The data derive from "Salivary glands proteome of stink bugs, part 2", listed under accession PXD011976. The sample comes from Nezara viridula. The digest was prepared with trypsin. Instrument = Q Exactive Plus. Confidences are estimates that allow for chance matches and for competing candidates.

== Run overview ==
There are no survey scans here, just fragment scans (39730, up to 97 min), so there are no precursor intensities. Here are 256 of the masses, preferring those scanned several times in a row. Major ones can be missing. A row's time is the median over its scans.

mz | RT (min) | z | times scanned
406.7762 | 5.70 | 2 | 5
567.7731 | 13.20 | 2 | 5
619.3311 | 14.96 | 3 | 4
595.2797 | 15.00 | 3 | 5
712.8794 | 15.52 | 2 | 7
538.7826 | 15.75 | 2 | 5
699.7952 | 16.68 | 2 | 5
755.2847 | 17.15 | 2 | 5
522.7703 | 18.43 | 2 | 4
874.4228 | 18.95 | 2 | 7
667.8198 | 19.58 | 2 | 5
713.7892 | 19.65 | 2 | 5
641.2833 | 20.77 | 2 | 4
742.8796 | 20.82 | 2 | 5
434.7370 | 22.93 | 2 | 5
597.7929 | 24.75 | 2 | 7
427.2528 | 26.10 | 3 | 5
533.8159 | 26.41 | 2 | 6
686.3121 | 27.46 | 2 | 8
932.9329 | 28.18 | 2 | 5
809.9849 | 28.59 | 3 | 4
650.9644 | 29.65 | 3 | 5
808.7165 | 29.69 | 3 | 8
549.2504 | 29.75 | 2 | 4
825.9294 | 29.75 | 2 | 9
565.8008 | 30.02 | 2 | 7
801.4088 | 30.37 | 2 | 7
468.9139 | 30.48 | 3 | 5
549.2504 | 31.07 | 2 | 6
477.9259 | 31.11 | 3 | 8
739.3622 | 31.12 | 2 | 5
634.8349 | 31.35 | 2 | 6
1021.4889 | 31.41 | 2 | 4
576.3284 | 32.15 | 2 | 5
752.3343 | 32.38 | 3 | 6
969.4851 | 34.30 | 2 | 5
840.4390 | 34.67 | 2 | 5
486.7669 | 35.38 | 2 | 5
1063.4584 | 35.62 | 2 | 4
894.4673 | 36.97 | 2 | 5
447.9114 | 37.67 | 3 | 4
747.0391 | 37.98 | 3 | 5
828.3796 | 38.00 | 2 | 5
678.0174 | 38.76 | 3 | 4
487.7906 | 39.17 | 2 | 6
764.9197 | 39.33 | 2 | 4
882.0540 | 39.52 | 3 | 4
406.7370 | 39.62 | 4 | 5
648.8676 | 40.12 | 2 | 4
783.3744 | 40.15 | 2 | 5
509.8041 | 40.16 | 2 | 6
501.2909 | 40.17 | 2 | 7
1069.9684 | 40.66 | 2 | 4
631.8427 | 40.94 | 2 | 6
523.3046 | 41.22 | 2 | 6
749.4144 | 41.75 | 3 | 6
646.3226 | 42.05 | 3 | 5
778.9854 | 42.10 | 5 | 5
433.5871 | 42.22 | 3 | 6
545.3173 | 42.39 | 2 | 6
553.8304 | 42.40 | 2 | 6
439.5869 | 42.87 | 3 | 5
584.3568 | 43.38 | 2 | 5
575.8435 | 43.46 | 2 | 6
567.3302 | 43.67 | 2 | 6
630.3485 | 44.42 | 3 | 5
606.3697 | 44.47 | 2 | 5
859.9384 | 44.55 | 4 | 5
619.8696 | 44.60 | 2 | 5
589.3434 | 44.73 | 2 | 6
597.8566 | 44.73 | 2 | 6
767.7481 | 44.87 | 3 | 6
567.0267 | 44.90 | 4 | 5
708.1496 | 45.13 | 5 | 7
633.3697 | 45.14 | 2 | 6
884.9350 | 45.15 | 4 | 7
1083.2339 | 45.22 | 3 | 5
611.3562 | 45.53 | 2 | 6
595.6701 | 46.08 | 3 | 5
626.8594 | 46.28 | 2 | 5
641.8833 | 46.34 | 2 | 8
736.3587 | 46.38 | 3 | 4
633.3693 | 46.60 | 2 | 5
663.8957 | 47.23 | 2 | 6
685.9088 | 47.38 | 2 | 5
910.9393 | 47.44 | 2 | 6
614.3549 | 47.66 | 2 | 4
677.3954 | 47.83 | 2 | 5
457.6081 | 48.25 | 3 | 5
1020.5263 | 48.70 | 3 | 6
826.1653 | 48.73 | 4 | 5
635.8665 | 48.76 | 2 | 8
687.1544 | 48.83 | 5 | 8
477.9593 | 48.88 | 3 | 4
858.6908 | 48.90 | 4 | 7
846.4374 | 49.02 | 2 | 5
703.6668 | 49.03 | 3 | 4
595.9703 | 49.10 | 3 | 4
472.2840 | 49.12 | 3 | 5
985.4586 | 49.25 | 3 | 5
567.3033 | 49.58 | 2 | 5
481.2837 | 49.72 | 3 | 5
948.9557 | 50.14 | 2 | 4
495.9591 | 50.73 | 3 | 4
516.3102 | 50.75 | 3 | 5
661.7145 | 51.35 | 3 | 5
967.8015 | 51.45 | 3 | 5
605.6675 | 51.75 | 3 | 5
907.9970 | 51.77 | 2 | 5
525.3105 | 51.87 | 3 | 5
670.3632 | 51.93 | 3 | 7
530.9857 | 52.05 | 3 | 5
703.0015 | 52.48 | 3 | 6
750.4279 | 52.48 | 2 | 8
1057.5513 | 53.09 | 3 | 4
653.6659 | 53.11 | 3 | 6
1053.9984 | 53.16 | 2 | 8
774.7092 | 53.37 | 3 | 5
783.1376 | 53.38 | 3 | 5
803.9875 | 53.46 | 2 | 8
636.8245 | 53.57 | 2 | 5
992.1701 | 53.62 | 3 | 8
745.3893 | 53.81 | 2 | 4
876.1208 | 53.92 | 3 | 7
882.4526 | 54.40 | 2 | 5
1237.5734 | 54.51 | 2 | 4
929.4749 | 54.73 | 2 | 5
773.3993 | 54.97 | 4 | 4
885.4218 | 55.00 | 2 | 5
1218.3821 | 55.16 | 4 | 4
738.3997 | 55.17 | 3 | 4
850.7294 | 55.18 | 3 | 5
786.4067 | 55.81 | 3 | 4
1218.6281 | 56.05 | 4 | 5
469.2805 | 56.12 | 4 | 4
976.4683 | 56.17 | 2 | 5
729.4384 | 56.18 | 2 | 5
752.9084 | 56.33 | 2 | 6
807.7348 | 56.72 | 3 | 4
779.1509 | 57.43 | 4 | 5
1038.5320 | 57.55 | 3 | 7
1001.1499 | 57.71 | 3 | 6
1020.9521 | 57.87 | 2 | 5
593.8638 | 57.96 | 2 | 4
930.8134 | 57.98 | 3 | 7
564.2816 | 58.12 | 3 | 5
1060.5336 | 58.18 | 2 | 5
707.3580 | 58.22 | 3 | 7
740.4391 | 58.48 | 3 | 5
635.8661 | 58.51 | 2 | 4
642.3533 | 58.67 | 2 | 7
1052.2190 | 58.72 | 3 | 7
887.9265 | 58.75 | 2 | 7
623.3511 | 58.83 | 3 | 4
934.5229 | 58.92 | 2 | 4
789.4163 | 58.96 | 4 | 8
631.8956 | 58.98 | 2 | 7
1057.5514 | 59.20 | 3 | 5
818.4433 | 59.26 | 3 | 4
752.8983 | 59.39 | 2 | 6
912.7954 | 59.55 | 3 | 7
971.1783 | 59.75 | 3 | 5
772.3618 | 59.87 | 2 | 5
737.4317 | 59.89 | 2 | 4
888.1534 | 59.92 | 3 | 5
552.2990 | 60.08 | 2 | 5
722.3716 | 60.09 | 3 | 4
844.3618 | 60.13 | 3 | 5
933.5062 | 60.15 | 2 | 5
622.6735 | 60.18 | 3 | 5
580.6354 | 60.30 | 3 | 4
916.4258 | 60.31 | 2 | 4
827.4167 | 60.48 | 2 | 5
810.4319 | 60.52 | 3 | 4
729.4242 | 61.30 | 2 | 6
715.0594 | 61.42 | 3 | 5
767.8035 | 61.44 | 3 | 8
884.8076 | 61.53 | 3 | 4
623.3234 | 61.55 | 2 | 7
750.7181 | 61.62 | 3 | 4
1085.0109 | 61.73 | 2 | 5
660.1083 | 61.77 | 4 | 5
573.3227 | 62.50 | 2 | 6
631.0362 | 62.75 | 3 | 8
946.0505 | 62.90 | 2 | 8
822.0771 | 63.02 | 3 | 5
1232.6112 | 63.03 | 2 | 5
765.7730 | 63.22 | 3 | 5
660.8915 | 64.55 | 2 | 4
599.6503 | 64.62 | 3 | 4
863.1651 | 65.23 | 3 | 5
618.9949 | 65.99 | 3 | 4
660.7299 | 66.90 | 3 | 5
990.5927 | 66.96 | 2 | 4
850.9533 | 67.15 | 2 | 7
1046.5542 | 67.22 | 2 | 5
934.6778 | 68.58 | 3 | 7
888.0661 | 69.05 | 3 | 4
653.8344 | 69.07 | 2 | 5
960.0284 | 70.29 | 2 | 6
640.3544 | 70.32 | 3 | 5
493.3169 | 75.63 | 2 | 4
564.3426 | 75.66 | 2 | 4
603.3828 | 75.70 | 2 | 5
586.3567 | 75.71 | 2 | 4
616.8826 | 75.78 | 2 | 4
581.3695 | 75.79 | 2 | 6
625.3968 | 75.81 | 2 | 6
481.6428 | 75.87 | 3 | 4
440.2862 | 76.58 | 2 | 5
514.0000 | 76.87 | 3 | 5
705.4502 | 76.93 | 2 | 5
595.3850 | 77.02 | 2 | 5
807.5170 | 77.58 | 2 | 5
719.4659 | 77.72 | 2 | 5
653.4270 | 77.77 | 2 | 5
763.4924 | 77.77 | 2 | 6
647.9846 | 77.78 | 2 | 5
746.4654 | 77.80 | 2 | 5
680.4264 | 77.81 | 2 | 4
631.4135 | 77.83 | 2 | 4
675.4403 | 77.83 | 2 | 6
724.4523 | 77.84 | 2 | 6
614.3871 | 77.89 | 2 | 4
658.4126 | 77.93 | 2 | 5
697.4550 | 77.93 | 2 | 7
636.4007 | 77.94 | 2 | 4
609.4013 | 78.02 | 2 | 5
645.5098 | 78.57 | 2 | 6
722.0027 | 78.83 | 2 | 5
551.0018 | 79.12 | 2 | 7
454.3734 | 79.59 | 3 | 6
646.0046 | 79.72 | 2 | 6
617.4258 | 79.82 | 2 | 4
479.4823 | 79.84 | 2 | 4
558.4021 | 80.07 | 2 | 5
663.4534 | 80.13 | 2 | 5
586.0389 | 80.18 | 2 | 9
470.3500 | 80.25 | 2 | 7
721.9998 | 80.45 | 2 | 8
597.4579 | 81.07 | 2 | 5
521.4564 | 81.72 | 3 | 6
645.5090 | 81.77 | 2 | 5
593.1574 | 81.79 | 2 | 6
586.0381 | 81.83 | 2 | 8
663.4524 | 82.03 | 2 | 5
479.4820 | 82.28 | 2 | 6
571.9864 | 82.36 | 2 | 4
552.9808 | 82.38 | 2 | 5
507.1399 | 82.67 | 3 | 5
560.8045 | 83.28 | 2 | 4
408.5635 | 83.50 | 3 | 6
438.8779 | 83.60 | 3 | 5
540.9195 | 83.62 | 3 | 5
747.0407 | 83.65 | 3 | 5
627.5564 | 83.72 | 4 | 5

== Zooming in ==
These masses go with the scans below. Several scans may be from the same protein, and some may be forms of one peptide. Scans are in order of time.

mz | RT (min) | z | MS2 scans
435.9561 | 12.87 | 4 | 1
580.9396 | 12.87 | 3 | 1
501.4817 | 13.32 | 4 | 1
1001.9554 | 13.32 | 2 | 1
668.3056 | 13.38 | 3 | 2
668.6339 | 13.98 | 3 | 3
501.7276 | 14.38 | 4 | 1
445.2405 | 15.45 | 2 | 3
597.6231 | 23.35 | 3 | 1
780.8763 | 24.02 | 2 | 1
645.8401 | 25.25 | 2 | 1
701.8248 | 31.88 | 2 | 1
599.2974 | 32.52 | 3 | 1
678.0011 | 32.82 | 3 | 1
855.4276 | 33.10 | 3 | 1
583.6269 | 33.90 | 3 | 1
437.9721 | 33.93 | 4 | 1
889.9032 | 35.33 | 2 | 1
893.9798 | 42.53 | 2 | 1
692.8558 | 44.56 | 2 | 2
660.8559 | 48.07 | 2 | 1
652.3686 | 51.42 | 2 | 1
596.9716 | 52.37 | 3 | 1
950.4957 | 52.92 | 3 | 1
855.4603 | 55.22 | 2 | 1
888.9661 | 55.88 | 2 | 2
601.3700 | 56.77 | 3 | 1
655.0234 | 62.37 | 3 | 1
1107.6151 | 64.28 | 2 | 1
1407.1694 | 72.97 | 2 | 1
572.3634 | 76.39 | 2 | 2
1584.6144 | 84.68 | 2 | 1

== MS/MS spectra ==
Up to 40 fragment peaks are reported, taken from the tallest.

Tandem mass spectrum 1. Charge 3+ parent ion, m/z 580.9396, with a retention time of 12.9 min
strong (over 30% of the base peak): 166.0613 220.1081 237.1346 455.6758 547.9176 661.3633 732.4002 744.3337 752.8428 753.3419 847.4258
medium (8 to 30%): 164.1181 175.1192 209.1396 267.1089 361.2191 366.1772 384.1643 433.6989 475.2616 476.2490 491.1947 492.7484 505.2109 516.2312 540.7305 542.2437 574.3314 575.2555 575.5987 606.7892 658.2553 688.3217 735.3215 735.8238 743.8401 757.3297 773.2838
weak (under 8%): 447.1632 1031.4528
Fragment ions:
| m/z | ion |
|---|---|
| 175.1192 | y1 |
| 361.2191 | y3 |
| 475.2616 | y4 |
| 574.3314 | y5 |
| 661.3633 | y6 |
| 732.4002 | y7 |
| 847.4258 | y8 |
| 492.7484 | y9(2+) |
| 606.7892 | y11(2+) |
| 688.3217 | y12(2+) |
| 752.8428 | y13(2+) |
| 547.9176 | y14(3+) |
| 237.1346 | b2 |
| 366.1772 | b3 |
| 757.3297 | b6 |
| 505.2109 | b8(2+) |
| 540.7305 | b9(2+) |
| 743.8401 | y13-18(2+) |
| 744.3337 | y13-17(2+) |
| 209.1396 | a2 |
| 267.1089 | int. HE |
| 753.3419 | y13(2+)+i |
Putative peptide: VHEYNNHDASVNSVR, almost certain

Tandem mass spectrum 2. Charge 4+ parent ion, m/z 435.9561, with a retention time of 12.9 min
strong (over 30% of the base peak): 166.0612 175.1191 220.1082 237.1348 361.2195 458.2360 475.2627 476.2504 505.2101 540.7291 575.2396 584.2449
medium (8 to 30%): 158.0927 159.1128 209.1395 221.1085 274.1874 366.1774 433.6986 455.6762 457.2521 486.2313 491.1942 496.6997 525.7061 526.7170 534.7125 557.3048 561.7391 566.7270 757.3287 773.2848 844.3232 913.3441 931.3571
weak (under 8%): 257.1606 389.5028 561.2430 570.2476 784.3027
Same neutral mass as scan 1, in a different charge state and at about the same time. The peaks in common include scan 1's b2, b3, b6, b8(2+), b9(2+), y1, y3 and y4.
Fragment ions:
| m/z | ion |
|---|---|
| 175.1191 | y1 |
| 274.1874 | y2 |
| 361.2195 | y3 |
| 475.2627 | y4 |
| 237.1348 | b2 |
| 366.1774 | b3 |
| 757.3287 | b6 |
| 505.2101 | b8(2+) |
| 540.7291 | b9(2+) |
| 584.2449 | b10(2+) |
| 158.0927 | y1-17 |
| 257.1606 | y2-17 |
| 457.2521 | y4-18 |
| 458.2360 | y4-17 |
| 557.3048 | y5-17 |
| 496.6997 | b8-17(2+) |
| 575.2396 | b10-18(2+) |
| 209.1395 | a2 |
Putative peptide: VHEYNNHDASVNSVR, almost certain

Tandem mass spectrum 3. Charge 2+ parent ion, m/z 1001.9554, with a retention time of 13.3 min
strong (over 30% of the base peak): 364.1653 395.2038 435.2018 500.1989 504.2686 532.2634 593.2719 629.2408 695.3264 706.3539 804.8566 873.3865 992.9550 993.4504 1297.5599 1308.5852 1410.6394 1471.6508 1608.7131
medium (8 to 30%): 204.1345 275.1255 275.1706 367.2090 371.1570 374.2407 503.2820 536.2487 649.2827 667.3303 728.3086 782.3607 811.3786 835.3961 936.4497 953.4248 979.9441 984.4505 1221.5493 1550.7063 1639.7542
Fragment ions:
| m/z | ion |
|---|---|
| 204.1345 | y2 |
| 364.1653 | y3 |
| 435.2018 | y4 |
| 536.2487 | y5 |
| 593.2719 | y6 |
| 706.3539 | y7 |
| 835.3961 | y8 |
| 936.4497 | y9 |
| 1221.5493 | y12 |
| 1308.5852 | y13 |
| 1471.6508 | y14 |
| 1608.7131 | y15 |
| 804.8566 | y15(2+) |
| 873.3865 | y16(2+) |
| 395.2038 | b4 |
| 532.2634 | b5 |
| 695.3264 | b6 |
| 782.3607 | b7 |
| 953.4248 | b9 |
| 1297.5599 | b12 |
| 649.2827 | b12(2+) |
| 1410.6394 | b13 |
| 1639.7542 | b16 |
| 1550.7063 | b15-18 |
| 811.3786 | b16-18(2+) |
| 367.2090 | a4 |
| 504.2686 | a5 |
| 667.3303 | a6 |
| 992.9550 | parent-18(2+) |
| 993.4504 | parent-17(2+) |
| 275.1255 | int. HH |
Putative peptide: TGVHHYSGNNTELGTAC(cam)GK, almost certain

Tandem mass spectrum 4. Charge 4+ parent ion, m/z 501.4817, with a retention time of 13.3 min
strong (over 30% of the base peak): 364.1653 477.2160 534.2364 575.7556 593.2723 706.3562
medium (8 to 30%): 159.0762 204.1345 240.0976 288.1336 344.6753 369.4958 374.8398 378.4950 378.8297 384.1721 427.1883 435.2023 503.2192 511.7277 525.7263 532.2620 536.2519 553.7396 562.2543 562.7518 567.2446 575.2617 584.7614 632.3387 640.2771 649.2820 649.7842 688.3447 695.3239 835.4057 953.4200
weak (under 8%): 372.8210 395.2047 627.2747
The same neutral mass as scan 3, in a different charge state and at about the same time. The peaks in common include that scan's b12(2+), y2, y3, y4, y5, y6, y7 and y8.
Fragment ions:
| m/z | ion |
|---|---|
| 204.1345 | y2 |
| 364.1653 | y3 |
| 435.2023 | y4 |
| 536.2519 | y5 |
| 593.2723 | y6 |
| 706.3562 | y7 |
| 835.4057 | y8 |
| 159.0762 | b2 |
| 395.2047 | b4 |
| 532.2620 | b5 |
| 695.3239 | b6 |
| 953.4200 | b9 |
| 477.2160 | b9(2+) |
| 534.2364 | b10(2+) |
| 584.7614 | b11(2+) |
| 649.2820 | b12(2+) |
| 575.2617 | y6-18 |
| 288.1336 | y6-18(2+) |
| 688.3447 | y7-18 |
| 344.6753 | y7-18(2+) |
| 525.7263 | b10-17(2+) |
| 575.7556 | b11-18(2+) |
| 640.2771 | b12-18(2+) |
| 649.7842 | b12(2+)+i |
Putative peptide: TGVHHYSGNNTELGTAC(cam)GK, almost certain

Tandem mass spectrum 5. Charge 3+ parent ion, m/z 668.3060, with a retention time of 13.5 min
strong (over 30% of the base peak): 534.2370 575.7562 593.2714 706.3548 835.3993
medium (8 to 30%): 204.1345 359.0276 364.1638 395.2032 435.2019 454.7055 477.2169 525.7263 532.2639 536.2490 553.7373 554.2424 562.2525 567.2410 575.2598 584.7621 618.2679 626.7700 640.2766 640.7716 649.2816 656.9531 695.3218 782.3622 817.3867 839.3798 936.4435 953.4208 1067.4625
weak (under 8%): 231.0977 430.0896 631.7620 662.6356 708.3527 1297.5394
Same neutral mass as scan 3, at another charge and at about the same time. Recurring here: that scan's y2, y3, y4, y5, y6, y7, y8 and y9.
Fragment ions:
| m/z | ion |
|---|---|
| 204.1345 | y2 |
| 364.1638 | y3 |
| 435.2019 | y4 |
| 536.2490 | y5 |
| 593.2714 | y6 |
| 706.3548 | y7 |
| 835.3993 | y8 |
| 936.4435 | y9 |
| 395.2032 | b4 |
| 532.2639 | b5 |
| 695.3218 | b6 |
| 782.3622 | b7 |
| 839.3798 | b8 |
| 953.4208 | b9 |
| 477.2169 | b9(2+) |
| 1067.4625 | b10 |
| 534.2370 | b10(2+) |
| 584.7621 | b11(2+) |
| 649.2816 | b12(2+) |
| 575.2598 | y6-18 |
| 817.3867 | y8-18 |
| 525.7263 | b10-17(2+) |
| 575.7562 | b11-18(2+) |
| 640.2766 | b12-18(2+) |
| 640.7716 | b12-17(2+) |
| 662.6356 | parent-17(3+) |
| 231.0977 | int. TE |
Putative peptide: TGVHHYSGNNTELGTAC(cam)GK, almost certain

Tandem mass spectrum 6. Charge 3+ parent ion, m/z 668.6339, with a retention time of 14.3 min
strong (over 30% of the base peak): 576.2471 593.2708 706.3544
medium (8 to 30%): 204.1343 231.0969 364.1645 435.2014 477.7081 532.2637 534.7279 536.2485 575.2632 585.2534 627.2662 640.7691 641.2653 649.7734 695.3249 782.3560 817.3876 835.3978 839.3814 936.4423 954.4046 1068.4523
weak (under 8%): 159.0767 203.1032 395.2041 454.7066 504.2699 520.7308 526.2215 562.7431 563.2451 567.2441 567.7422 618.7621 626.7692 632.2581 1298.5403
Compared with scan 4, the neutral mass is about 0.98 Da heavier. Recurring here: scan 4's b6, y2, y3, y4, y5, y6, y7 and y8. Moved by the same mass, divided by the ion's charge: that scan's b9 to 954.4046, b9(2+) to 477.7081, b10(2+) to 534.7279, b11(2+) to 585.2534, b12(2+) to 649.7734.
Fragment ions:
| m/z | ion |
|---|---|
| 204.1343 | y2 |
| 364.1645 | y3 |
| 435.2014 | y4 |
| 536.2485 | y5 |
| 593.2708 | y6 |
| 706.3544 | y7 |
| 835.3978 | y8 |
| 936.4423 | y9 |
| 159.0767 | b2 |
| 395.2041 | b4 |
| 532.2637 | b5 |
| 695.3249 | b6 |
| 782.3560 | b7 |
| 839.3814 | b8 |
| 954.4046 | b9 |
| 477.7081 | b9(2+) |
| 1068.4523 | b10 |
| 534.7279 | b10(2+) |
| 585.2534 | b11(2+) |
| 1298.5403 | b12 |
| 649.7734 | b12(2+) |
| 575.2632 | y6-18 |
| 576.2471 | y6-17 |
| 817.3876 | y8-18 |
| 640.7691 | b12-18(2+) |
| 641.2653 | b12-17(2+) |
| 504.2699 | a5 |
| 203.1032 | int. TE-28 |
| 231.0969 | int. TE |
Putative peptide: TGVHHYSGN(deam)NTELGTAC(cam)GK, highly likely

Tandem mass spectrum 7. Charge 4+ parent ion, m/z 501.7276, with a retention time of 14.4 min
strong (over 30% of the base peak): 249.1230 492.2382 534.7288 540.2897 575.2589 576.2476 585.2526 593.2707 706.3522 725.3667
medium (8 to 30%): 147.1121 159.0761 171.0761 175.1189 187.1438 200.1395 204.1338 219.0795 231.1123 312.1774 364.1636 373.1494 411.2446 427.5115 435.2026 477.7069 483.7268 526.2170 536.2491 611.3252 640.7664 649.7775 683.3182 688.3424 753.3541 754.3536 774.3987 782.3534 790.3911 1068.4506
Same neutral mass as scan 6, at another charge and at about the same time. Shared peaks include that scan's b11(2+), b12(2+), y2, y3, y4, y5, y6 and y7.
Fragment ions:
| m/z | ion |
|---|---|
| 147.1121 | y1 |
| 204.1338 | y2 |
| 364.1636 | y3 |
| 435.2026 | y4 |
| 536.2491 | y5 |
| 593.2707 | y6 |
| 706.3522 | y7 |
| 159.0761 | b2 |
| 782.3534 | b7 |
| 477.7069 | b9(2+) |
| 1068.4506 | b10 |
| 534.7288 | b10(2+) |
| 585.2526 | b11(2+) |
| 649.7775 | b12(2+) |
| 575.2589 | y6-18 |
| 576.2476 | y6-17 |
| 688.3424 | y7-18 |
| 526.2170 | b10-17(2+) |
| 640.7664 | b12-18(2+) |
Putative peptide: TGVHHYSGN(deam)NTELGTAC(cam)GK, more likely than not; else TGVHHYSGNN(deam)TELGTAC(cam)GK, less likely
The fragments leave the site open.

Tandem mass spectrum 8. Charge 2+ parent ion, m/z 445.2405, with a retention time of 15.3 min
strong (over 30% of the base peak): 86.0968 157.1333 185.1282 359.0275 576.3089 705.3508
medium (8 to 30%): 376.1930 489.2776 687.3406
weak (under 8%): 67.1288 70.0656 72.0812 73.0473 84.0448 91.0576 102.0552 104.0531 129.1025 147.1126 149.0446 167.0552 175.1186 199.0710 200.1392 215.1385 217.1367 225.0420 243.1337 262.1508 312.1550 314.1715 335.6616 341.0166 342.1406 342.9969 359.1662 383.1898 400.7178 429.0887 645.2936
Fragment ions:
| m/z | ion |
|---|---|
| 175.1186 | y1 |
| 262.1508 | y2 |
| 376.1930 | y3 |
| 489.2776 | y4 |
| 576.3089 | y5 |
| 705.3508 | y6 |
| 185.1282 | b2 |
| 314.1715 | b3 |
| 359.1662 | y3-17 |
| 687.3406 | y6-18 |
| 400.7178 | y7-18(2+) |
| 383.1898 | b4-18 |
| 157.1333 | a2 |
| 215.1385 | int. LE-28 |
| 243.1337 | int. LE |
| 84.0448 | imm E-18 |
| 86.0968 | imm L/I |
| 102.0552 | imm E |
Putative peptide: ALESINSR, almost certain

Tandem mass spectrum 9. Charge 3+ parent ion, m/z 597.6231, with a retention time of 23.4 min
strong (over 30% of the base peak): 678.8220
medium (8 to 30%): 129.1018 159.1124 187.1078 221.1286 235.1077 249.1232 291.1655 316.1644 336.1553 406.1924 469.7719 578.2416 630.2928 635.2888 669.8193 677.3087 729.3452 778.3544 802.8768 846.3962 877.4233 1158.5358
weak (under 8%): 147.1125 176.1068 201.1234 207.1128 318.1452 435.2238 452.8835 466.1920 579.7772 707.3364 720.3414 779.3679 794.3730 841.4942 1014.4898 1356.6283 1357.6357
Fragment ions:
| m/z | ion |
|---|---|
| 147.1125 | y1 |
| 291.1655 | y3 |
| 406.1924 | y4 |
| 578.2416 | y6 |
| 677.3087 | y7 |
| 778.3544 | y8 |
| 877.4233 | y9 |
| 1014.4898 | y10 |
| 1158.5358 | y12 |
| 579.7772 | y12(2+) |
| 630.2928 | y13(2+) |
| 1356.6283 | y14 |
| 678.8220 | y14(2+) |
| 729.3452 | y15(2+) |
| 802.8768 | y16(2+) |
| 846.3962 | y17(2+) |
| 187.1078 | b2 |
| 435.2238 | b4 |
| 794.3730 | b16(2+) |
| 129.1018 | y1-18 |
| 669.8193 | y14-18(2+) |
| 720.3414 | y15-18(2+) |
| 316.1644 | b3-18 |
| 159.1124 | a2 |
| 201.1234 | int. VT |
| 207.1128 | int. SF-28 |
| 221.1286 | int. FT-28 |
| 235.1077 | int. SF |
| 249.1232 | int. FT |
| 318.1452 | int. SFT-18 |
| 336.1553 | int. SFT |
| 1357.6357 | y14+i |
Putative peptide: VSFTPTGSHVTVGDDSGK, almost certain

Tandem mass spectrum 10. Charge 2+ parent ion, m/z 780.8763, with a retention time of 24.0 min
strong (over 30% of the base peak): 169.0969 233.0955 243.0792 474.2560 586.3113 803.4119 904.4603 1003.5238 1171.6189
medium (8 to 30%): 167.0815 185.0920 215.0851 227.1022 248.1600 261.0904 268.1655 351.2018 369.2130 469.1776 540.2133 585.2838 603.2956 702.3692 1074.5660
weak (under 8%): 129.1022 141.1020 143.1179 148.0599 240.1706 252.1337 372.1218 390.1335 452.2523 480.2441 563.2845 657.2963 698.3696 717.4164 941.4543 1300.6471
Fragment ions:
| m/z | ion |
|---|---|
| 248.1600 | y2 |
| 474.2560 | y4 |
| 603.2956 | y5 |
| 702.3692 | y6 |
| 803.4119 | y7 |
| 904.4603 | y8 |
| 1003.5238 | y9 |
| 1074.5660 | y10 |
| 1171.6189 | y11 |
| 586.3113 | y11(2+) |
| 1300.6471 | y12 |
| 261.0904 | b2 |
| 390.1335 | b3 |
| 657.2963 | b6 |
| 129.1022 | y1-18 |
| 585.2838 | y5-18 |
| 243.0792 | b2-18 |
| 372.1218 | b3-18 |
| 469.1776 | b4-18 |
| 540.2133 | b5-18 |
| 233.0955 | a2 |
| 141.1020 | int. PA-28 |
| 169.0969 | int. PA |
| 227.1022 | int. EP |
| 268.1655 | int. PAV |
| 369.2130 | int. PAVT |
Putative peptide: EMEPAVTTVEPETK, almost certain

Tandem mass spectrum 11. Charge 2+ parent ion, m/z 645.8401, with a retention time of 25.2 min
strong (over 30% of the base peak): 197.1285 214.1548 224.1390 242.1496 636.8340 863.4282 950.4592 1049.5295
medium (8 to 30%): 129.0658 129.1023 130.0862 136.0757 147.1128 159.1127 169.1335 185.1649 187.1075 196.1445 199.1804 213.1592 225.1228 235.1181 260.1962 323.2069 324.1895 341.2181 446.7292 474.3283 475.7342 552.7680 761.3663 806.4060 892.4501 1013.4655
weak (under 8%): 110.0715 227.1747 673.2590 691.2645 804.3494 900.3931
Fragment ions:
| m/z | ion |
|---|---|
| 147.1128 | y1 |
| 260.1962 | y2 |
| 474.3283 | y4 |
| 806.4060 | y7 |
| 863.4282 | y8 |
| 950.4592 | y9 |
| 475.7342 | y9(2+) |
| 1049.5295 | y10 |
| 242.1496 | b2 |
| 341.2181 | b3 |
| 129.1023 | y1-18 |
| 130.0862 | y1-17 |
| 224.1390 | b2-18 |
| 225.1228 | b2-17 |
| 323.2069 | b3-18 |
| 324.1895 | b3-17 |
| 900.3931 | b9-18 |
| 1013.4655 | b10-18 |
| 214.1548 | a2 |
| 636.8340 | parent-18(2+) |
| 159.1127 | int. VS-28 |
| 185.1649 | int. IV-28 |
| 187.1075 | int. VS |
| 199.1804 | int. LI-28 |
| 213.1592 | int. IV |
| 227.1747 | int. LI |
Putative peptide: QIVSGGC(cam)DTLIK, almost certain

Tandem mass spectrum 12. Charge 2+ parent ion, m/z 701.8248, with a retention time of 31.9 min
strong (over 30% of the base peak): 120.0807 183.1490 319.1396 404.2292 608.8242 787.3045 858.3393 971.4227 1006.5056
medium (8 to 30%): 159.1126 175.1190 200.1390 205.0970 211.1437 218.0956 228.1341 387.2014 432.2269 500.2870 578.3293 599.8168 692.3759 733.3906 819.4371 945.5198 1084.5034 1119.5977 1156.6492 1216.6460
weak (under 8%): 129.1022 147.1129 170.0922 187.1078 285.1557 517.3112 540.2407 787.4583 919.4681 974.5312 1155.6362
Fragment ions:
| m/z | ion |
|---|---|
| 175.1190 | y1 |
| 540.2407 | y4 |
| 787.3045 | y6 |
| 858.3393 | y7 |
| 971.4227 | y8 |
| 1084.5034 | y9 |
| 205.0970 | b2 |
| 319.1396 | b3 |
| 432.2269 | b4 |
| 404.2292 | a4 |
| 200.1390 | int. NI-28 |
| 228.1341 | int. NI |
| 285.1557 | int. GNI |
| 120.0807 | imm F |
Putative peptide: FGNILASC(cam)SYDR, almost certain

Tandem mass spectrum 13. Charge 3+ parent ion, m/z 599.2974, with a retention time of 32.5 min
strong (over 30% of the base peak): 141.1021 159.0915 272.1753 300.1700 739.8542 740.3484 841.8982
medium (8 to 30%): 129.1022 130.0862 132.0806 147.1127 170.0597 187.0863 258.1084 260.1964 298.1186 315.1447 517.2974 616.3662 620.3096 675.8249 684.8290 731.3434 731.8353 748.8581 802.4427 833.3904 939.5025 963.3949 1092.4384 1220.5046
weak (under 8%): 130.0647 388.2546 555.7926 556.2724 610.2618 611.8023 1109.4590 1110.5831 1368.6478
Fragment ions:
| m/z | ion |
|---|---|
| 147.1127 | y1 |
| 260.1964 | y2 |
| 388.2546 | y3 |
| 517.2974 | y4 |
| 616.3662 | y5 |
| 802.4427 | y6 |
| 939.5025 | y7 |
| 555.7926 | y9(2+) |
| 620.3096 | y10(2+) |
| 1368.6478 | y11 |
| 684.8290 | y11(2+) |
| 748.8581 | y12(2+) |
| 841.8982 | y13(2+) |
| 300.1700 | b2 |
| 129.1022 | y1-18 |
| 130.0862 | y1-17 |
| 675.8249 | y11-18(2+) |
| 739.8542 | y12-18(2+) |
| 740.3484 | y12-17(2+) |
| 833.3904 | y13-17(2+) |
| 272.1753 | a2 |
| 258.1084 | int. QE |
| 315.1447 | int. WQ |
| 159.0915 | imm W |
Putative peptide: IWQEEGNHWVEQIK, almost certain

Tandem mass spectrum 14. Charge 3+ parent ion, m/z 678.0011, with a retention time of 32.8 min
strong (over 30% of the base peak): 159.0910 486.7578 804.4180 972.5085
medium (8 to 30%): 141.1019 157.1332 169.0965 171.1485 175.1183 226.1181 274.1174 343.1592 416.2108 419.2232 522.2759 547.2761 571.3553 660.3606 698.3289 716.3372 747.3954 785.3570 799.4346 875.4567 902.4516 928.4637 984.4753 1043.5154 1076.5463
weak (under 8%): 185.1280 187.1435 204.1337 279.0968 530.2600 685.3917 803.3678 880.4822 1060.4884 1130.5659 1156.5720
Fragment ions:
| m/z | ion |
|---|---|
| 204.1337 | y2 |
| 419.2232 | y4 |
| 547.2761 | y5 |
| 660.3606 | y6 |
| 747.3954 | y7 |
| 804.4180 | y8 |
| 875.4567 | y9 |
| 972.5085 | y10 |
| 486.7578 | y10(2+) |
| 522.2759 | y11(2+) |
| 185.1280 | b2 |
| 716.3372 | b7 |
| 803.3678 | b8 |
| 1060.4884 | b10 |
| 530.2600 | y5-17 |
| 698.3289 | b7-18 |
| 785.3570 | b8-18 |
| 157.1332 | a2 |
| 141.1019 | int. AP-28 |
| 169.0965 | int. AP |
| 226.1181 | int. PAG |
| 274.1174 | int. SW |
| 416.2108 | int. SLQS |
| 159.0910 | imm W |
Putative peptide: AIGC(cam)NTVSWAPAGSLQSQGK, almost certain

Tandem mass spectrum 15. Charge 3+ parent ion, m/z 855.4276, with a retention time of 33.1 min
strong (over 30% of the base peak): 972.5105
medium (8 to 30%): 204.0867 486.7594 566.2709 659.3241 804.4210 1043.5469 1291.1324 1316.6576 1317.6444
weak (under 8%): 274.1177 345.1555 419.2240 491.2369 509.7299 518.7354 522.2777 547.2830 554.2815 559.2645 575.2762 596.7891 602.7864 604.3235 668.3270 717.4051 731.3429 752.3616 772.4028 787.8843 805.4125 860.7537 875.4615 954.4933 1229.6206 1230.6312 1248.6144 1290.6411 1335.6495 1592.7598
Compared with scan 14, the neutral mass is about 532.28 Da heavier. Shared peaks include that scan's y4, y5, y8, y9, y10, y10(2+) and y11(2+). Moved by the same mass: that scan's b2 to 717.4051 (b7 here), b7 to 1248.6144 (b12 here), b8 to 1335.6495 (b13 here), b10 to 1592.7598 (b15 here).
Fragment ions:
| m/z | ion |
|---|---|
| 419.2240 | y4 |
| 547.2830 | y5 |
| 804.4210 | y8 |
| 875.4615 | y9 |
| 972.5105 | y10 |
| 486.7594 | y10(2+) |
| 1043.5469 | y11 |
| 522.2777 | y11(2+) |
| 1229.6206 | y12 |
| 1316.6576 | y13 |
| 604.3235 | b6 |
| 717.4051 | b7 |
| 575.2762 | b11(2+) |
| 1248.6144 | b12 |
| 1335.6495 | b13 |
| 668.3270 | b13(2+) |
| 1592.7598 | b15 |
| 954.4933 | y10-18 |
| 566.2709 | b11-18(2+) |
| 1317.6444 | b13-18 |
| 659.3241 | b13-18(2+) |
| 752.3616 | b14-18(2+) |
| 787.8843 | b15-18(2+) |
| 274.1177 | int. SW |
| 345.1555 | int. SWA |
| 491.2369 | int. PNAHA |
| 1230.6312 | y12+i |
Putative peptide: IPNAHAIGC(cam)NTVSWAPAGSLQSQGK, highly likely

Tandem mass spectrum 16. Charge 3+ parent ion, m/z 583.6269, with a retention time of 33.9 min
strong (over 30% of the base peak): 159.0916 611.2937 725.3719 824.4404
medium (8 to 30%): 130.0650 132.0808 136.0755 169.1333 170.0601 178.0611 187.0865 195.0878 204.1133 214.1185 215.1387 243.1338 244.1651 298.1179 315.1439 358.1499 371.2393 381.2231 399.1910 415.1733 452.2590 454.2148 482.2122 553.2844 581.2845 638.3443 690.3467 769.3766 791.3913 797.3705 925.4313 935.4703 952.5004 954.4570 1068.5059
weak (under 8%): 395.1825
Fragment ions:
| m/z | ion |
|---|---|
| 244.1651 | y2 |
| 381.2231 | y3 |
| 452.2590 | y4 |
| 638.3443 | y5 |
| 725.3719 | y6 |
| 824.4404 | y7 |
| 952.5004 | y8 |
| 195.0878 | b2 |
| 358.1499 | b3 |
| 415.1733 | b4 |
| 611.2937 | b6 |
| 797.3705 | b7 |
| 399.1910 | b7(2+) |
| 925.4313 | b8 |
| 935.4703 | y8-17 |
| 769.3766 | y13-17(2+) |
| 454.2148 | b8-18(2+) |
| 315.1439 | int. WQ |
| 395.1825 | int. WAH |
| 482.2122 | int. SWAH |
| 136.0755 | imm Y |
| 159.0916 | imm W |
Putative peptide: GHYGPVWQVSWAHPK, almost certain

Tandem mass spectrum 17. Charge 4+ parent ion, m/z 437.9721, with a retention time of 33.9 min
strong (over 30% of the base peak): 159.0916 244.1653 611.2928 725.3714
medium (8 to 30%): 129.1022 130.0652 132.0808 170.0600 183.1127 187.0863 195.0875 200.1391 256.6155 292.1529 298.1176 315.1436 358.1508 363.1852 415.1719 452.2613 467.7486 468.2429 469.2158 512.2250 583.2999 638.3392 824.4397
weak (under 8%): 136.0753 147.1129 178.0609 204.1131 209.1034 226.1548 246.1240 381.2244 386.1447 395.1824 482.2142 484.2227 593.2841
The same neutral mass as scan 16, at another charge and at about the same time. Shared peaks include scan 16's b4, b6, y2, y3, y4, y5, y6 and y7.
Fragment ions:
| m/z | ion |
|---|---|
| 147.1129 | y1 |
| 244.1653 | y2 |
| 381.2244 | y3 |
| 452.2613 | y4 |
| 638.3392 | y5 |
| 725.3714 | y6 |
| 824.4397 | y7 |
| 195.0875 | b2 |
| 358.1508 | b3 |
| 415.1719 | b4 |
| 512.2250 | b5 |
| 256.6155 | b5(2+) |
| 611.2928 | b6 |
| 129.1022 | y1-18 |
| 226.1548 | y2-18 |
| 467.7486 | y8-18(2+) |
| 468.2429 | y8-17(2+) |
| 593.2841 | b6-18 |
| 583.2999 | a6 |
| 209.1034 | int. AH |
| 315.1436 | int. WQ |
| 395.1824 | int. WAH |
| 482.2142 | int. SWAH |
| 136.0753 | imm Y |
| 159.0916 | imm W |
Putative peptide: GHYGPVWQVSWAHPK, almost certain

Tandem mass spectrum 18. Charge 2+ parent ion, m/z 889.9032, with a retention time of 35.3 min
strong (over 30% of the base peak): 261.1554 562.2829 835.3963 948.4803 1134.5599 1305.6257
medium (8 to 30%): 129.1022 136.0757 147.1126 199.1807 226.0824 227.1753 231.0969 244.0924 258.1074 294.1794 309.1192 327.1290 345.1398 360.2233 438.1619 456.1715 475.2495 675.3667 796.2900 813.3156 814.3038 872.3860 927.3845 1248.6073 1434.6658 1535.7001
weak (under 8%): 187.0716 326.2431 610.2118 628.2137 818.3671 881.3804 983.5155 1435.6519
Fragment ions:
| m/z | ion |
|---|---|
| 147.1126 | y1 |
| 261.1554 | y2 |
| 360.2233 | y3 |
| 475.2495 | y4 |
| 562.2829 | y5 |
| 675.3667 | y6 |
| 835.3963 | y7 |
| 948.4803 | y8 |
| 1134.5599 | y9 |
| 1248.6073 | y10 |
| 1305.6257 | y11 |
| 1434.6658 | y12 |
| 1535.7001 | y13 |
| 244.0924 | b2 |
| 345.1398 | b3 |
| 129.1022 | y1-18 |
| 818.3671 | y7-17 |
| 226.0824 | b2-18 |
| 327.1290 | b3-18 |
| 456.1715 | b4-18 |
| 628.2137 | b6-17 |
| 813.3156 | b7-18 |
| 814.3038 | b7-17 |
| 927.3845 | b8-17 |
| 187.0716 | int. EG |
| 231.0969 | int. TE |
Putative peptide: ENTEGNWIC(cam)ISDVNK, almost certain

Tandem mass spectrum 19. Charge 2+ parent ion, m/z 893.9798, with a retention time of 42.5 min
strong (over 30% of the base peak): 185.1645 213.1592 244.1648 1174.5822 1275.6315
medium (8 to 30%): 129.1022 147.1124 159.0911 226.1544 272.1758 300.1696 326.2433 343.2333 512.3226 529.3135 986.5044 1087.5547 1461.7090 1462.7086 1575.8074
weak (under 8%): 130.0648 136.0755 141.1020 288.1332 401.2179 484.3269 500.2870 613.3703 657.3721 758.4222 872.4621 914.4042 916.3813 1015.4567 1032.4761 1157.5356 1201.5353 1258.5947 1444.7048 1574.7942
Fragment ions:
| m/z | ion |
|---|---|
| 147.1124 | y1 |
| 244.1648 | y2 |
| 343.2333 | y3 |
| 529.3135 | y4 |
| 657.3721 | y5 |
| 758.4222 | y6 |
| 872.4621 | y7 |
| 986.5044 | y8 |
| 1087.5547 | y9 |
| 1174.5822 | y10 |
| 1275.6315 | y11 |
| 1461.7090 | y12 |
| 1574.7942 | y13 |
| 213.1592 | b2 |
| 326.2433 | b3 |
| 512.3226 | b4 |
| 613.3703 | b5 |
| 129.1022 | y1-18 |
| 226.1544 | y2-18 |
| 1258.5947 | y11-17 |
| 185.1645 | a2 |
| 484.3269 | a4 |
| 272.1758 | int. IW-28 |
| 288.1332 | int. WT |
| 300.1696 | int. IW |
| 401.2179 | int. IWT |
| 159.0911 | imm W |
| 1462.7086 | y12+i |
| 1575.8074 | y13+i |
Putative peptide: VIIWTSTNNTQWVPK, almost certain

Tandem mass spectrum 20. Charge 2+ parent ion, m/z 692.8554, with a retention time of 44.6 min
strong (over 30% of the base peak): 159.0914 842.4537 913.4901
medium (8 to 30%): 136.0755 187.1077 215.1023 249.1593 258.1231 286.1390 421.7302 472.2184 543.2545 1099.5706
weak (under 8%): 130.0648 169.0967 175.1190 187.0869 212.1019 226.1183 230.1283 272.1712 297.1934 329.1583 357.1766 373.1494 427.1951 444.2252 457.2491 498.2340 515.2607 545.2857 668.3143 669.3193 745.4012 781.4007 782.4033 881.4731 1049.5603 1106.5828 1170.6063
Fragment ions:
| m/z | ion |
|---|---|
| 175.1190 | y1 |
| 272.1712 | y2 |
| 545.2857 | y4 |
| 745.4012 | y6 |
| 842.4537 | y7 |
| 421.7302 | y7(2+) |
| 913.4901 | y8 |
| 457.2491 | y8(2+) |
| 1099.5706 | y9 |
| 1170.6063 | y10 |
| 215.1023 | b2 |
| 286.1390 | b3 |
| 472.2184 | b4 |
| 543.2545 | b5 |
| 187.1077 | a2 |
| 444.2252 | a4 |
| 515.2607 | a5 |
| 169.0967 | int. AP |
| 230.1283 | int. AW-28 |
| 258.1231 | int. AW |
| 329.1583 | int. AWA |
| 159.0914 | imm W |
Putative peptide: DVAWAPSIC(cam)LPR, almost certain

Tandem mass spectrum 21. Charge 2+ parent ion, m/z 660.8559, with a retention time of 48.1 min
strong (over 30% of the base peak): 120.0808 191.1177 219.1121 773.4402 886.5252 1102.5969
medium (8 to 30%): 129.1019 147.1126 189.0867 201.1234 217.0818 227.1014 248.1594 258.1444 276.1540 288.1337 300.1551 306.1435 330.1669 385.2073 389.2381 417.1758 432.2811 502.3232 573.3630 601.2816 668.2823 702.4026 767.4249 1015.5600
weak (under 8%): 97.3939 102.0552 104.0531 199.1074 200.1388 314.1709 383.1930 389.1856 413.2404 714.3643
Fragment ions:
| m/z | ion |
|---|---|
| 147.1126 | y1 |
| 276.1540 | y2 |
| 389.2381 | y3 |
| 502.3232 | y4 |
| 573.3630 | y5 |
| 702.4026 | y6 |
| 773.4402 | y7 |
| 886.5252 | y8 |
| 1015.5600 | y9 |
| 1102.5969 | y10 |
| 219.1121 | b2 |
| 306.1435 | b3 |
| 129.1019 | y1-18 |
| 258.1444 | y2-18 |
| 288.1337 | b3-18 |
| 417.1758 | b4-18 |
| 191.1177 | a2 |
| 189.0867 | int. SE-28 |
| 217.0818 | int. SE |
| 314.1709 | int. ELA |
| 330.1669 | int. SEL |
| 385.2073 | int. LAEA |
| 102.0552 | imm E |
| 120.0808 | imm F |
Putative peptide: AFSELAEAILEK, almost certain

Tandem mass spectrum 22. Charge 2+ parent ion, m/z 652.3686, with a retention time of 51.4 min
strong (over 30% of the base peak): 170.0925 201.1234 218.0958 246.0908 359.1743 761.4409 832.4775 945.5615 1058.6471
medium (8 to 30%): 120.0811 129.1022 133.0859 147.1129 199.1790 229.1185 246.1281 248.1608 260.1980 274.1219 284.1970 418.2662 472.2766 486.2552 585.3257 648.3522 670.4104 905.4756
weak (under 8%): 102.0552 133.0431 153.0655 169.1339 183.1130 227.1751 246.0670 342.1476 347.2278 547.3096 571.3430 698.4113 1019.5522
Fragment ions:
| m/z | ion |
|---|---|
| 147.1129 | y1 |
| 248.1608 | y2 |
| 347.2278 | y3 |
| 418.2662 | y4 |
| 547.3096 | y5 |
| 648.3522 | y6 |
| 761.4409 | y7 |
| 832.4775 | y8 |
| 945.5615 | y9 |
| 1058.6471 | y10 |
| 246.0908 | b2 |
| 359.1743 | b3 |
| 129.1022 | y1-18 |
| 342.1476 | b3-17 |
| 218.0958 | a2 |
| 183.1130 | int. VT-18 |
| 199.1790 | int. IL-28 |
| 201.1234 | int. VT |
| 227.1751 | int. IL |
| 102.0552 | imm E |
Putative peptide: NMILALTEAVTK, almost certain

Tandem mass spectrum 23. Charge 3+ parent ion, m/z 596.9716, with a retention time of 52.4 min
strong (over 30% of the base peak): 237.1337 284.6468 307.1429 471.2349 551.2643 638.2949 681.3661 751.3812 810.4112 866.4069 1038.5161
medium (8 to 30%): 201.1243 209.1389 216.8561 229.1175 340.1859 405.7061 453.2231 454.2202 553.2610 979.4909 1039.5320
Fragment ions:
| m/z | ion |
|---|---|
| 307.1429 | y2 |
| 551.2643 | y4 |
| 638.2949 | y5 |
| 751.3812 | y6 |
| 866.4069 | y7 |
| 979.4909 | y8 |
| 237.1337 | b2 |
| 471.2349 | b4 |
| 284.6468 | b5(2+) |
| 681.3661 | b6 |
| 810.4112 | b7 |
| 405.7061 | b7(2+) |
| 1038.5161 | b9 |
| 453.2231 | b4-18 |
| 209.1389 | a2 |
| 201.1243 | int. LS |
| 229.1175 | int. LD |
| 340.1859 | int. PLE |
Putative peptide: HVSFPLELDLSPFC(cam)K, almost certain

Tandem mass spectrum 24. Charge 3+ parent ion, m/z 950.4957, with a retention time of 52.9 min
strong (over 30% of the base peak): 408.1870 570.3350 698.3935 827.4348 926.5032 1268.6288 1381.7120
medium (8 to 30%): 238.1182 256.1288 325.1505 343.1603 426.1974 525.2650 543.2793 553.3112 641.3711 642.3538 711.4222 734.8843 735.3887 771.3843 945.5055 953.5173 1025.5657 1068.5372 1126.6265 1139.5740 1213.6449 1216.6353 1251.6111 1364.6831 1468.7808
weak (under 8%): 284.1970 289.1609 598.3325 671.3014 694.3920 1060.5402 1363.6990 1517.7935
Fragment ions:
| m/z | ion |
|---|---|
| 289.1609 | y2 |
| 570.3350 | y5 |
| 641.3711 | y6 |
| 698.3935 | y7 |
| 827.4348 | y8 |
| 926.5032 | y9 |
| 1025.5657 | y10 |
| 1126.6265 | y11 |
| 1213.6449 | y12 |
| 1468.7808 | y15 |
| 734.8843 | y15(2+) |
| 598.3325 | b5 |
| 711.4222 | b6 |
| 953.5173 | b8 |
| 1068.5372 | b9 |
| 1139.5740 | b10 |
| 1268.6288 | b11 |
| 1381.7120 | b12 |
| 553.3112 | y5-17 |
| 694.3920 | b6-17 |
| 1251.6111 | b11-17 |
| 1363.6990 | b12-18 |
| 1364.6831 | b12-17 |
| 238.1182 | int. PSA-18 |
| 256.1288 | int. PSA |
| 343.1603 | int. PSAS |
| 543.2793 | int. PSASTV |
| 735.3887 | y15(2+)+i |
Putative peptide: LALWNLNQDAEIPSASTVVEGAPALNR, almost certain

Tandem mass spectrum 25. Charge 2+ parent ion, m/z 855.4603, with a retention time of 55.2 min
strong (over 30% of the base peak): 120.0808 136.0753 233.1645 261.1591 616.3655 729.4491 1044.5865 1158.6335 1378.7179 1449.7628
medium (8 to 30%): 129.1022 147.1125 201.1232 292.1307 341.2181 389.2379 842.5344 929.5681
Fragment ions:
| m/z | ion |
|---|---|
| 147.1125 | y1 |
| 389.2379 | y3 |
| 616.3655 | y5 |
| 729.4491 | y6 |
| 842.5344 | y7 |
| 929.5681 | y8 |
| 1044.5865 | y9 |
| 1158.6335 | y10 |
| 1378.7179 | y12 |
| 1449.7628 | y13 |
| 261.1591 | b2 |
| 129.1022 | y1-18 |
| 233.1645 | a2 |
| 201.1232 | int. SI |
| 292.1307 | int. AGY |
| 341.2181 | int. IIN |
| 120.0808 | imm F |
| 136.0753 | imm Y |
Putative peptide: LFAGYNDSIINLLEK, almost certain

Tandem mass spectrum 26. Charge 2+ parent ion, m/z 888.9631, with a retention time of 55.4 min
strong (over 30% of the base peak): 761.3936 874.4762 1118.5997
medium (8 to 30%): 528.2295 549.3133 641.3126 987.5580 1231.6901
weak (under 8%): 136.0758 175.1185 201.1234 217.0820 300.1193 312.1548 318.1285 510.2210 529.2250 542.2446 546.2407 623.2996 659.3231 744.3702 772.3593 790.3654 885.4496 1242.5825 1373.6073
Fragment ions:
| m/z | ion |
|---|---|
| 175.1185 | y1 |
| 549.3133 | y4 |
| 761.3936 | y6 |
| 874.4762 | y7 |
| 987.5580 | y8 |
| 1118.5997 | y9 |
| 1231.6901 | y10 |
| 546.2407 | b5 |
| 659.3231 | b6 |
| 790.3654 | b7 |
| 744.3702 | y6-17 |
| 312.1548 | b3-18 |
| 528.2295 | b5-18 |
| 641.3126 | b6-18 |
| 772.3593 | b7-18 |
| 201.1234 | a2 |
| 217.0820 | int. TD |
| 300.1193 | int. TDT-18 |
| 318.1285 | int. TDT |
Putative peptide: EVTDTIMLIPDQVFR, almost certain

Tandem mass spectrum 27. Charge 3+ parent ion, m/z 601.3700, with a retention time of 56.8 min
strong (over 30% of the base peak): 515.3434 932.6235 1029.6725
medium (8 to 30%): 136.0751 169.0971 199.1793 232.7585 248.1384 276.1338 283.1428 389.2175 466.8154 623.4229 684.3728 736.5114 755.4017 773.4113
Fragment ions:
| m/z | ion |
|---|---|
| 623.4229 | y5 |
| 736.5114 | y6 |
| 932.6235 | y8 |
| 466.8154 | y8(2+) |
| 1029.6725 | y9 |
| 515.3434 | y9(2+) |
| 276.1338 | b2 |
| 389.2175 | b3 |
| 773.4113 | b7 |
| 684.3728 | b6-18 |
| 755.4017 | b7-18 |
| 248.1384 | a2 |
| 169.0971 | int. AP |
Putative peptide: QFLIAEAPPVLILHLK, highly likely

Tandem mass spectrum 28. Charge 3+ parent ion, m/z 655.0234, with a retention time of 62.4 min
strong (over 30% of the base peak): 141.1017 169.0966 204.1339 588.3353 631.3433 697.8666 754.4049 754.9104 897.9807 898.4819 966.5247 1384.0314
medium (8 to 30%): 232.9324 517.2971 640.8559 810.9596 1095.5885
Fragment ions:
| m/z | ion |
|---|---|
| 204.1339 | y2 |
| 517.2971 | y5 |
| 588.3353 | y6 |
| 966.5247 | y9 |
| 1095.5885 | y10 |
| 697.8666 | y13(2+) |
| 754.4049 | y14(2+) |
| 897.9807 | y17(2+) |
| 169.0966 | b2 |
| 631.3433 | y12-18(2+) |
| 141.1017 | a2 |
| 754.9104 | y14(2+)+i |
| 898.4819 | y17(2+)+i |
Putative peptide: APSSLLDALEQHLAALEGK, almost certain

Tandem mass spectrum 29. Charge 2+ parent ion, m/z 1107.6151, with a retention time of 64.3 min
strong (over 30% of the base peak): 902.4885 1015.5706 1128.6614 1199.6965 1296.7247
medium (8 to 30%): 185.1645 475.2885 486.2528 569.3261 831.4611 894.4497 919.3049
Fragment ions:
| m/z | ion |
|---|---|
| 475.2885 | y4 |
| 831.4611 | y7 |
| 902.4885 | y8 |
| 1015.5706 | y9 |
| 1128.6614 | y10 |
| 1199.6965 | y11 |
| 486.2528 | b5 |
| 185.1645 | a2 |
Putative peptide: VLTGDLDTSLALLAENLTINK, highly likely

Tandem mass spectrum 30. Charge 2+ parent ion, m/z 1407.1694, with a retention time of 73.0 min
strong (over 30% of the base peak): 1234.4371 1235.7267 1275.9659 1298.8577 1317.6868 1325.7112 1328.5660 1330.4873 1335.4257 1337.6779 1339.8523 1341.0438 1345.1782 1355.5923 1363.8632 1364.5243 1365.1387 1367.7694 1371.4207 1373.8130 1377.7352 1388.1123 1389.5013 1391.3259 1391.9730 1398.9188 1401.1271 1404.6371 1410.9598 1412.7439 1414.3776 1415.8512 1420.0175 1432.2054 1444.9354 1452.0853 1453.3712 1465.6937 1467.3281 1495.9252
Fragment ions: none
Putative peptide: no confident match

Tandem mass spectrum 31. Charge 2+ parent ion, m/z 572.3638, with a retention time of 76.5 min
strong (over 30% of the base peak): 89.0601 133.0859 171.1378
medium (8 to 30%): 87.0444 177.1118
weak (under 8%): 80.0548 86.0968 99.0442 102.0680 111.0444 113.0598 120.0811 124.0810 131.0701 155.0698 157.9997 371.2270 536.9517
Fragment ions: none
Putative peptide: unidentified

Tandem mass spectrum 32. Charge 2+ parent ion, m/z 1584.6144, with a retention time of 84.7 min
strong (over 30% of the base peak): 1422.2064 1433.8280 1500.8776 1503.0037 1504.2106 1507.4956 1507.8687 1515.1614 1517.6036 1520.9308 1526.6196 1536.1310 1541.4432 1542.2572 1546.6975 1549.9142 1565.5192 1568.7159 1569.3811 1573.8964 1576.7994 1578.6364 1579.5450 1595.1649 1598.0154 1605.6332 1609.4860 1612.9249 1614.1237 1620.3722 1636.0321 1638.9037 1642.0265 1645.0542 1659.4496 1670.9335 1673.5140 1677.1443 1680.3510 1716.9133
Fragment ions: none
Putative peptide: unassigned

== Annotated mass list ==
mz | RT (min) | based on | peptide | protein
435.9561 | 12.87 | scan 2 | VHEYNNHDASVNSVR | Protein SEC13 homolog (A0A9P0MUM3)
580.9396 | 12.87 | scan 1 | VHEYNNHDASVNSVR | Protein SEC13 homolog (A0A9P0MUM3)
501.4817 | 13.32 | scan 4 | TGVHHYSGNNTELGTAC(cam)GK | Large ribosomal subunit protein eL30 (A0A9P0HJZ7)
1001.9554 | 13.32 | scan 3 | TGVHHYSGNNTELGTAC(cam)GK | Large ribosomal subunit protein eL30 (A0A9P0HJZ7)
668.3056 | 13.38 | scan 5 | TGVHHYSGNNTELGTAC(cam)GK | Large ribosomal subunit protein eL30 (A0A9P0HJZ7)
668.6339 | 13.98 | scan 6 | TGVHHYSGN(deam)NTELGTAC(cam)GK | Large ribosomal subunit protein eL30 (A0A9P0HJZ7)
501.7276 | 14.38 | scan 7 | TGVHHYSGN(deam)NTELGTAC(cam)GK (site uncertain) | Large ribosomal subunit protein eL30 (A0A9P0HJZ7)
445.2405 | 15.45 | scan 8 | ALESINSR | Large ribosomal subunit protein eL30 (A0A9P0HJZ7)
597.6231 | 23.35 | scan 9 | VSFTPTGSHVTVGDDSGK | Cytoplasmic dynein 1 intermediate chain (A0A9P0HJC9)
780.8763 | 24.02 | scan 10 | EMEPAVTTVEPETK | Cytoplasmic dynein 1 intermediate chain (A0A9P0HJC9)
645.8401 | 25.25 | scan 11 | QIVSGGC(cam)DTLIK | Protein SEC13 homolog (A0A9P0MUM3)
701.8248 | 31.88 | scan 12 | FGNILASC(cam)SYDR | Protein SEC13 homolog (A0A9P0MUM3)
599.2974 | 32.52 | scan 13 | IWQEEGNHWVEQIK | Protein SEC13 homolog (A0A9P0MUM3)
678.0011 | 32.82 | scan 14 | AIGC(cam)NTVSWAPAGSLQSQGK | Protein SEC13 homolog (A0A9P0MUM3)
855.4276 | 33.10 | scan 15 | IPNAHAIGC(cam)NTVSWAPAGSLQSQGK | Protein SEC13 homolog (A0A9P0MUM3)
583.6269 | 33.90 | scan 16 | GHYGPVWQVSWAHPK | Protein SEC13 homolog (A0A9P0MUM3)
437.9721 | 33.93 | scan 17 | GHYGPVWQVSWAHPK | Protein SEC13 homolog (A0A9P0MUM3)
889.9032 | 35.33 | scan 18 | ENTEGNWIC(cam)ISDVNK | Protein SEC13 homolog (A0A9P0MUM3)
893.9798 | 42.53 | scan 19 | VIIWTSTNNTQWVPK | Protein SEC13 homolog (A0A9P0MUM3)
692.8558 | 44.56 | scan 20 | DVAWAPSIC(cam)LPR | Protein SEC13 homolog (A0A9P0MUM3)
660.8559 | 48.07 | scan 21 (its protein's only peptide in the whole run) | AFSELAEAILEK | Ras-related protein Rab-10 (A0A9P0MIH7) (rests on one peptide)
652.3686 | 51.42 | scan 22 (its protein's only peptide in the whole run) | NMILALTEAVTK | Enoyl-CoA hydratase domain-containing protein 3, mitochondrial (A0A9P0GY72) (rests on one peptide)
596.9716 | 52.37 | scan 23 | HVSFPLELDLSPFC(cam)K | Ubiquitin carboxyl-terminal hydrolase (A0A9P0HBW6)
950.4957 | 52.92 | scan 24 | LALWNLNQDAEIPSASTVVEGAPALNR | Cytoplasmic dynein 1 intermediate chain (A0A9P0HJC9)
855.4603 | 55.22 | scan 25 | LFAGYNDSIINLLEK | ENTH domain-containing protein (A0A9P0GZM3)
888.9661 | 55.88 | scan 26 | EVTDTIMLIPDQVFR | Ubiquitin carboxyl-terminal hydrolase (A0A9P0HBW6)
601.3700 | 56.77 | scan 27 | QFLIAEAPPVLILHLK | Ubiquitin carboxyl-terminal hydrolase (A0A9P0HBW6)
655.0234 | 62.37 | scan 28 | APSSLLDALEQHLAALEGK | ENTH domain-containing protein (A0A9P0GZM3)
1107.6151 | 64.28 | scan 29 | VLTGDLDTSLALLAENLTINK | ENTH domain-containing protein (A0A9P0GZM3)
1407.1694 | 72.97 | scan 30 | unknown | -
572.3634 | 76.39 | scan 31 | unknown | -
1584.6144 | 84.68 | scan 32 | unknown | -

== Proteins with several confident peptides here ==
- Scans 1, 2, 11, 12, 13, 14, 15, 16, 17, 18, 19 and 20: 10 peptides of Protein SEC13 homolog (NEZAVI_LOCUS11770, A0A9P0MUM3). These scans cover residues 55-81, 96-110, 146-170, 176-201, 211-222, 234-248 and 283-297 of its 309 residues.
- Scans 3, 4, 5, 6, 7 and 8: 2 peptides of Large ribosomal subunit protein eL30 (NEZAVI_LOCUS11934, A0A9P0HJZ7). These scans cover residues 10-17 and 69-87 of its 115 residues.
- Scans 9, 10 and 24: 3 peptides of Cytoplasmic dynein 1 intermediate chain (NEZAVI_LOCUS11752, A0A9P0HJC9). These scans cover residues 215-228 and 578-622 of its 675 residues.
- Scans 23, 26 and 27: 3 peptides of Ubiquitin carboxyl-terminal hydrolase (NEZAVI_LOCUS8621, A0A9P0HBW6). These scans cover residues 351-365, 677-692 and 707-721 of its 791 residues.
- Scans 25, 28 and 29: 3 peptides of ENTH domain-containing protein (NEZAVI_LOCUS2940, A0A9P0GZM3). These scans cover residues 178-192, 241-259 and 649-669 of its 754 residues.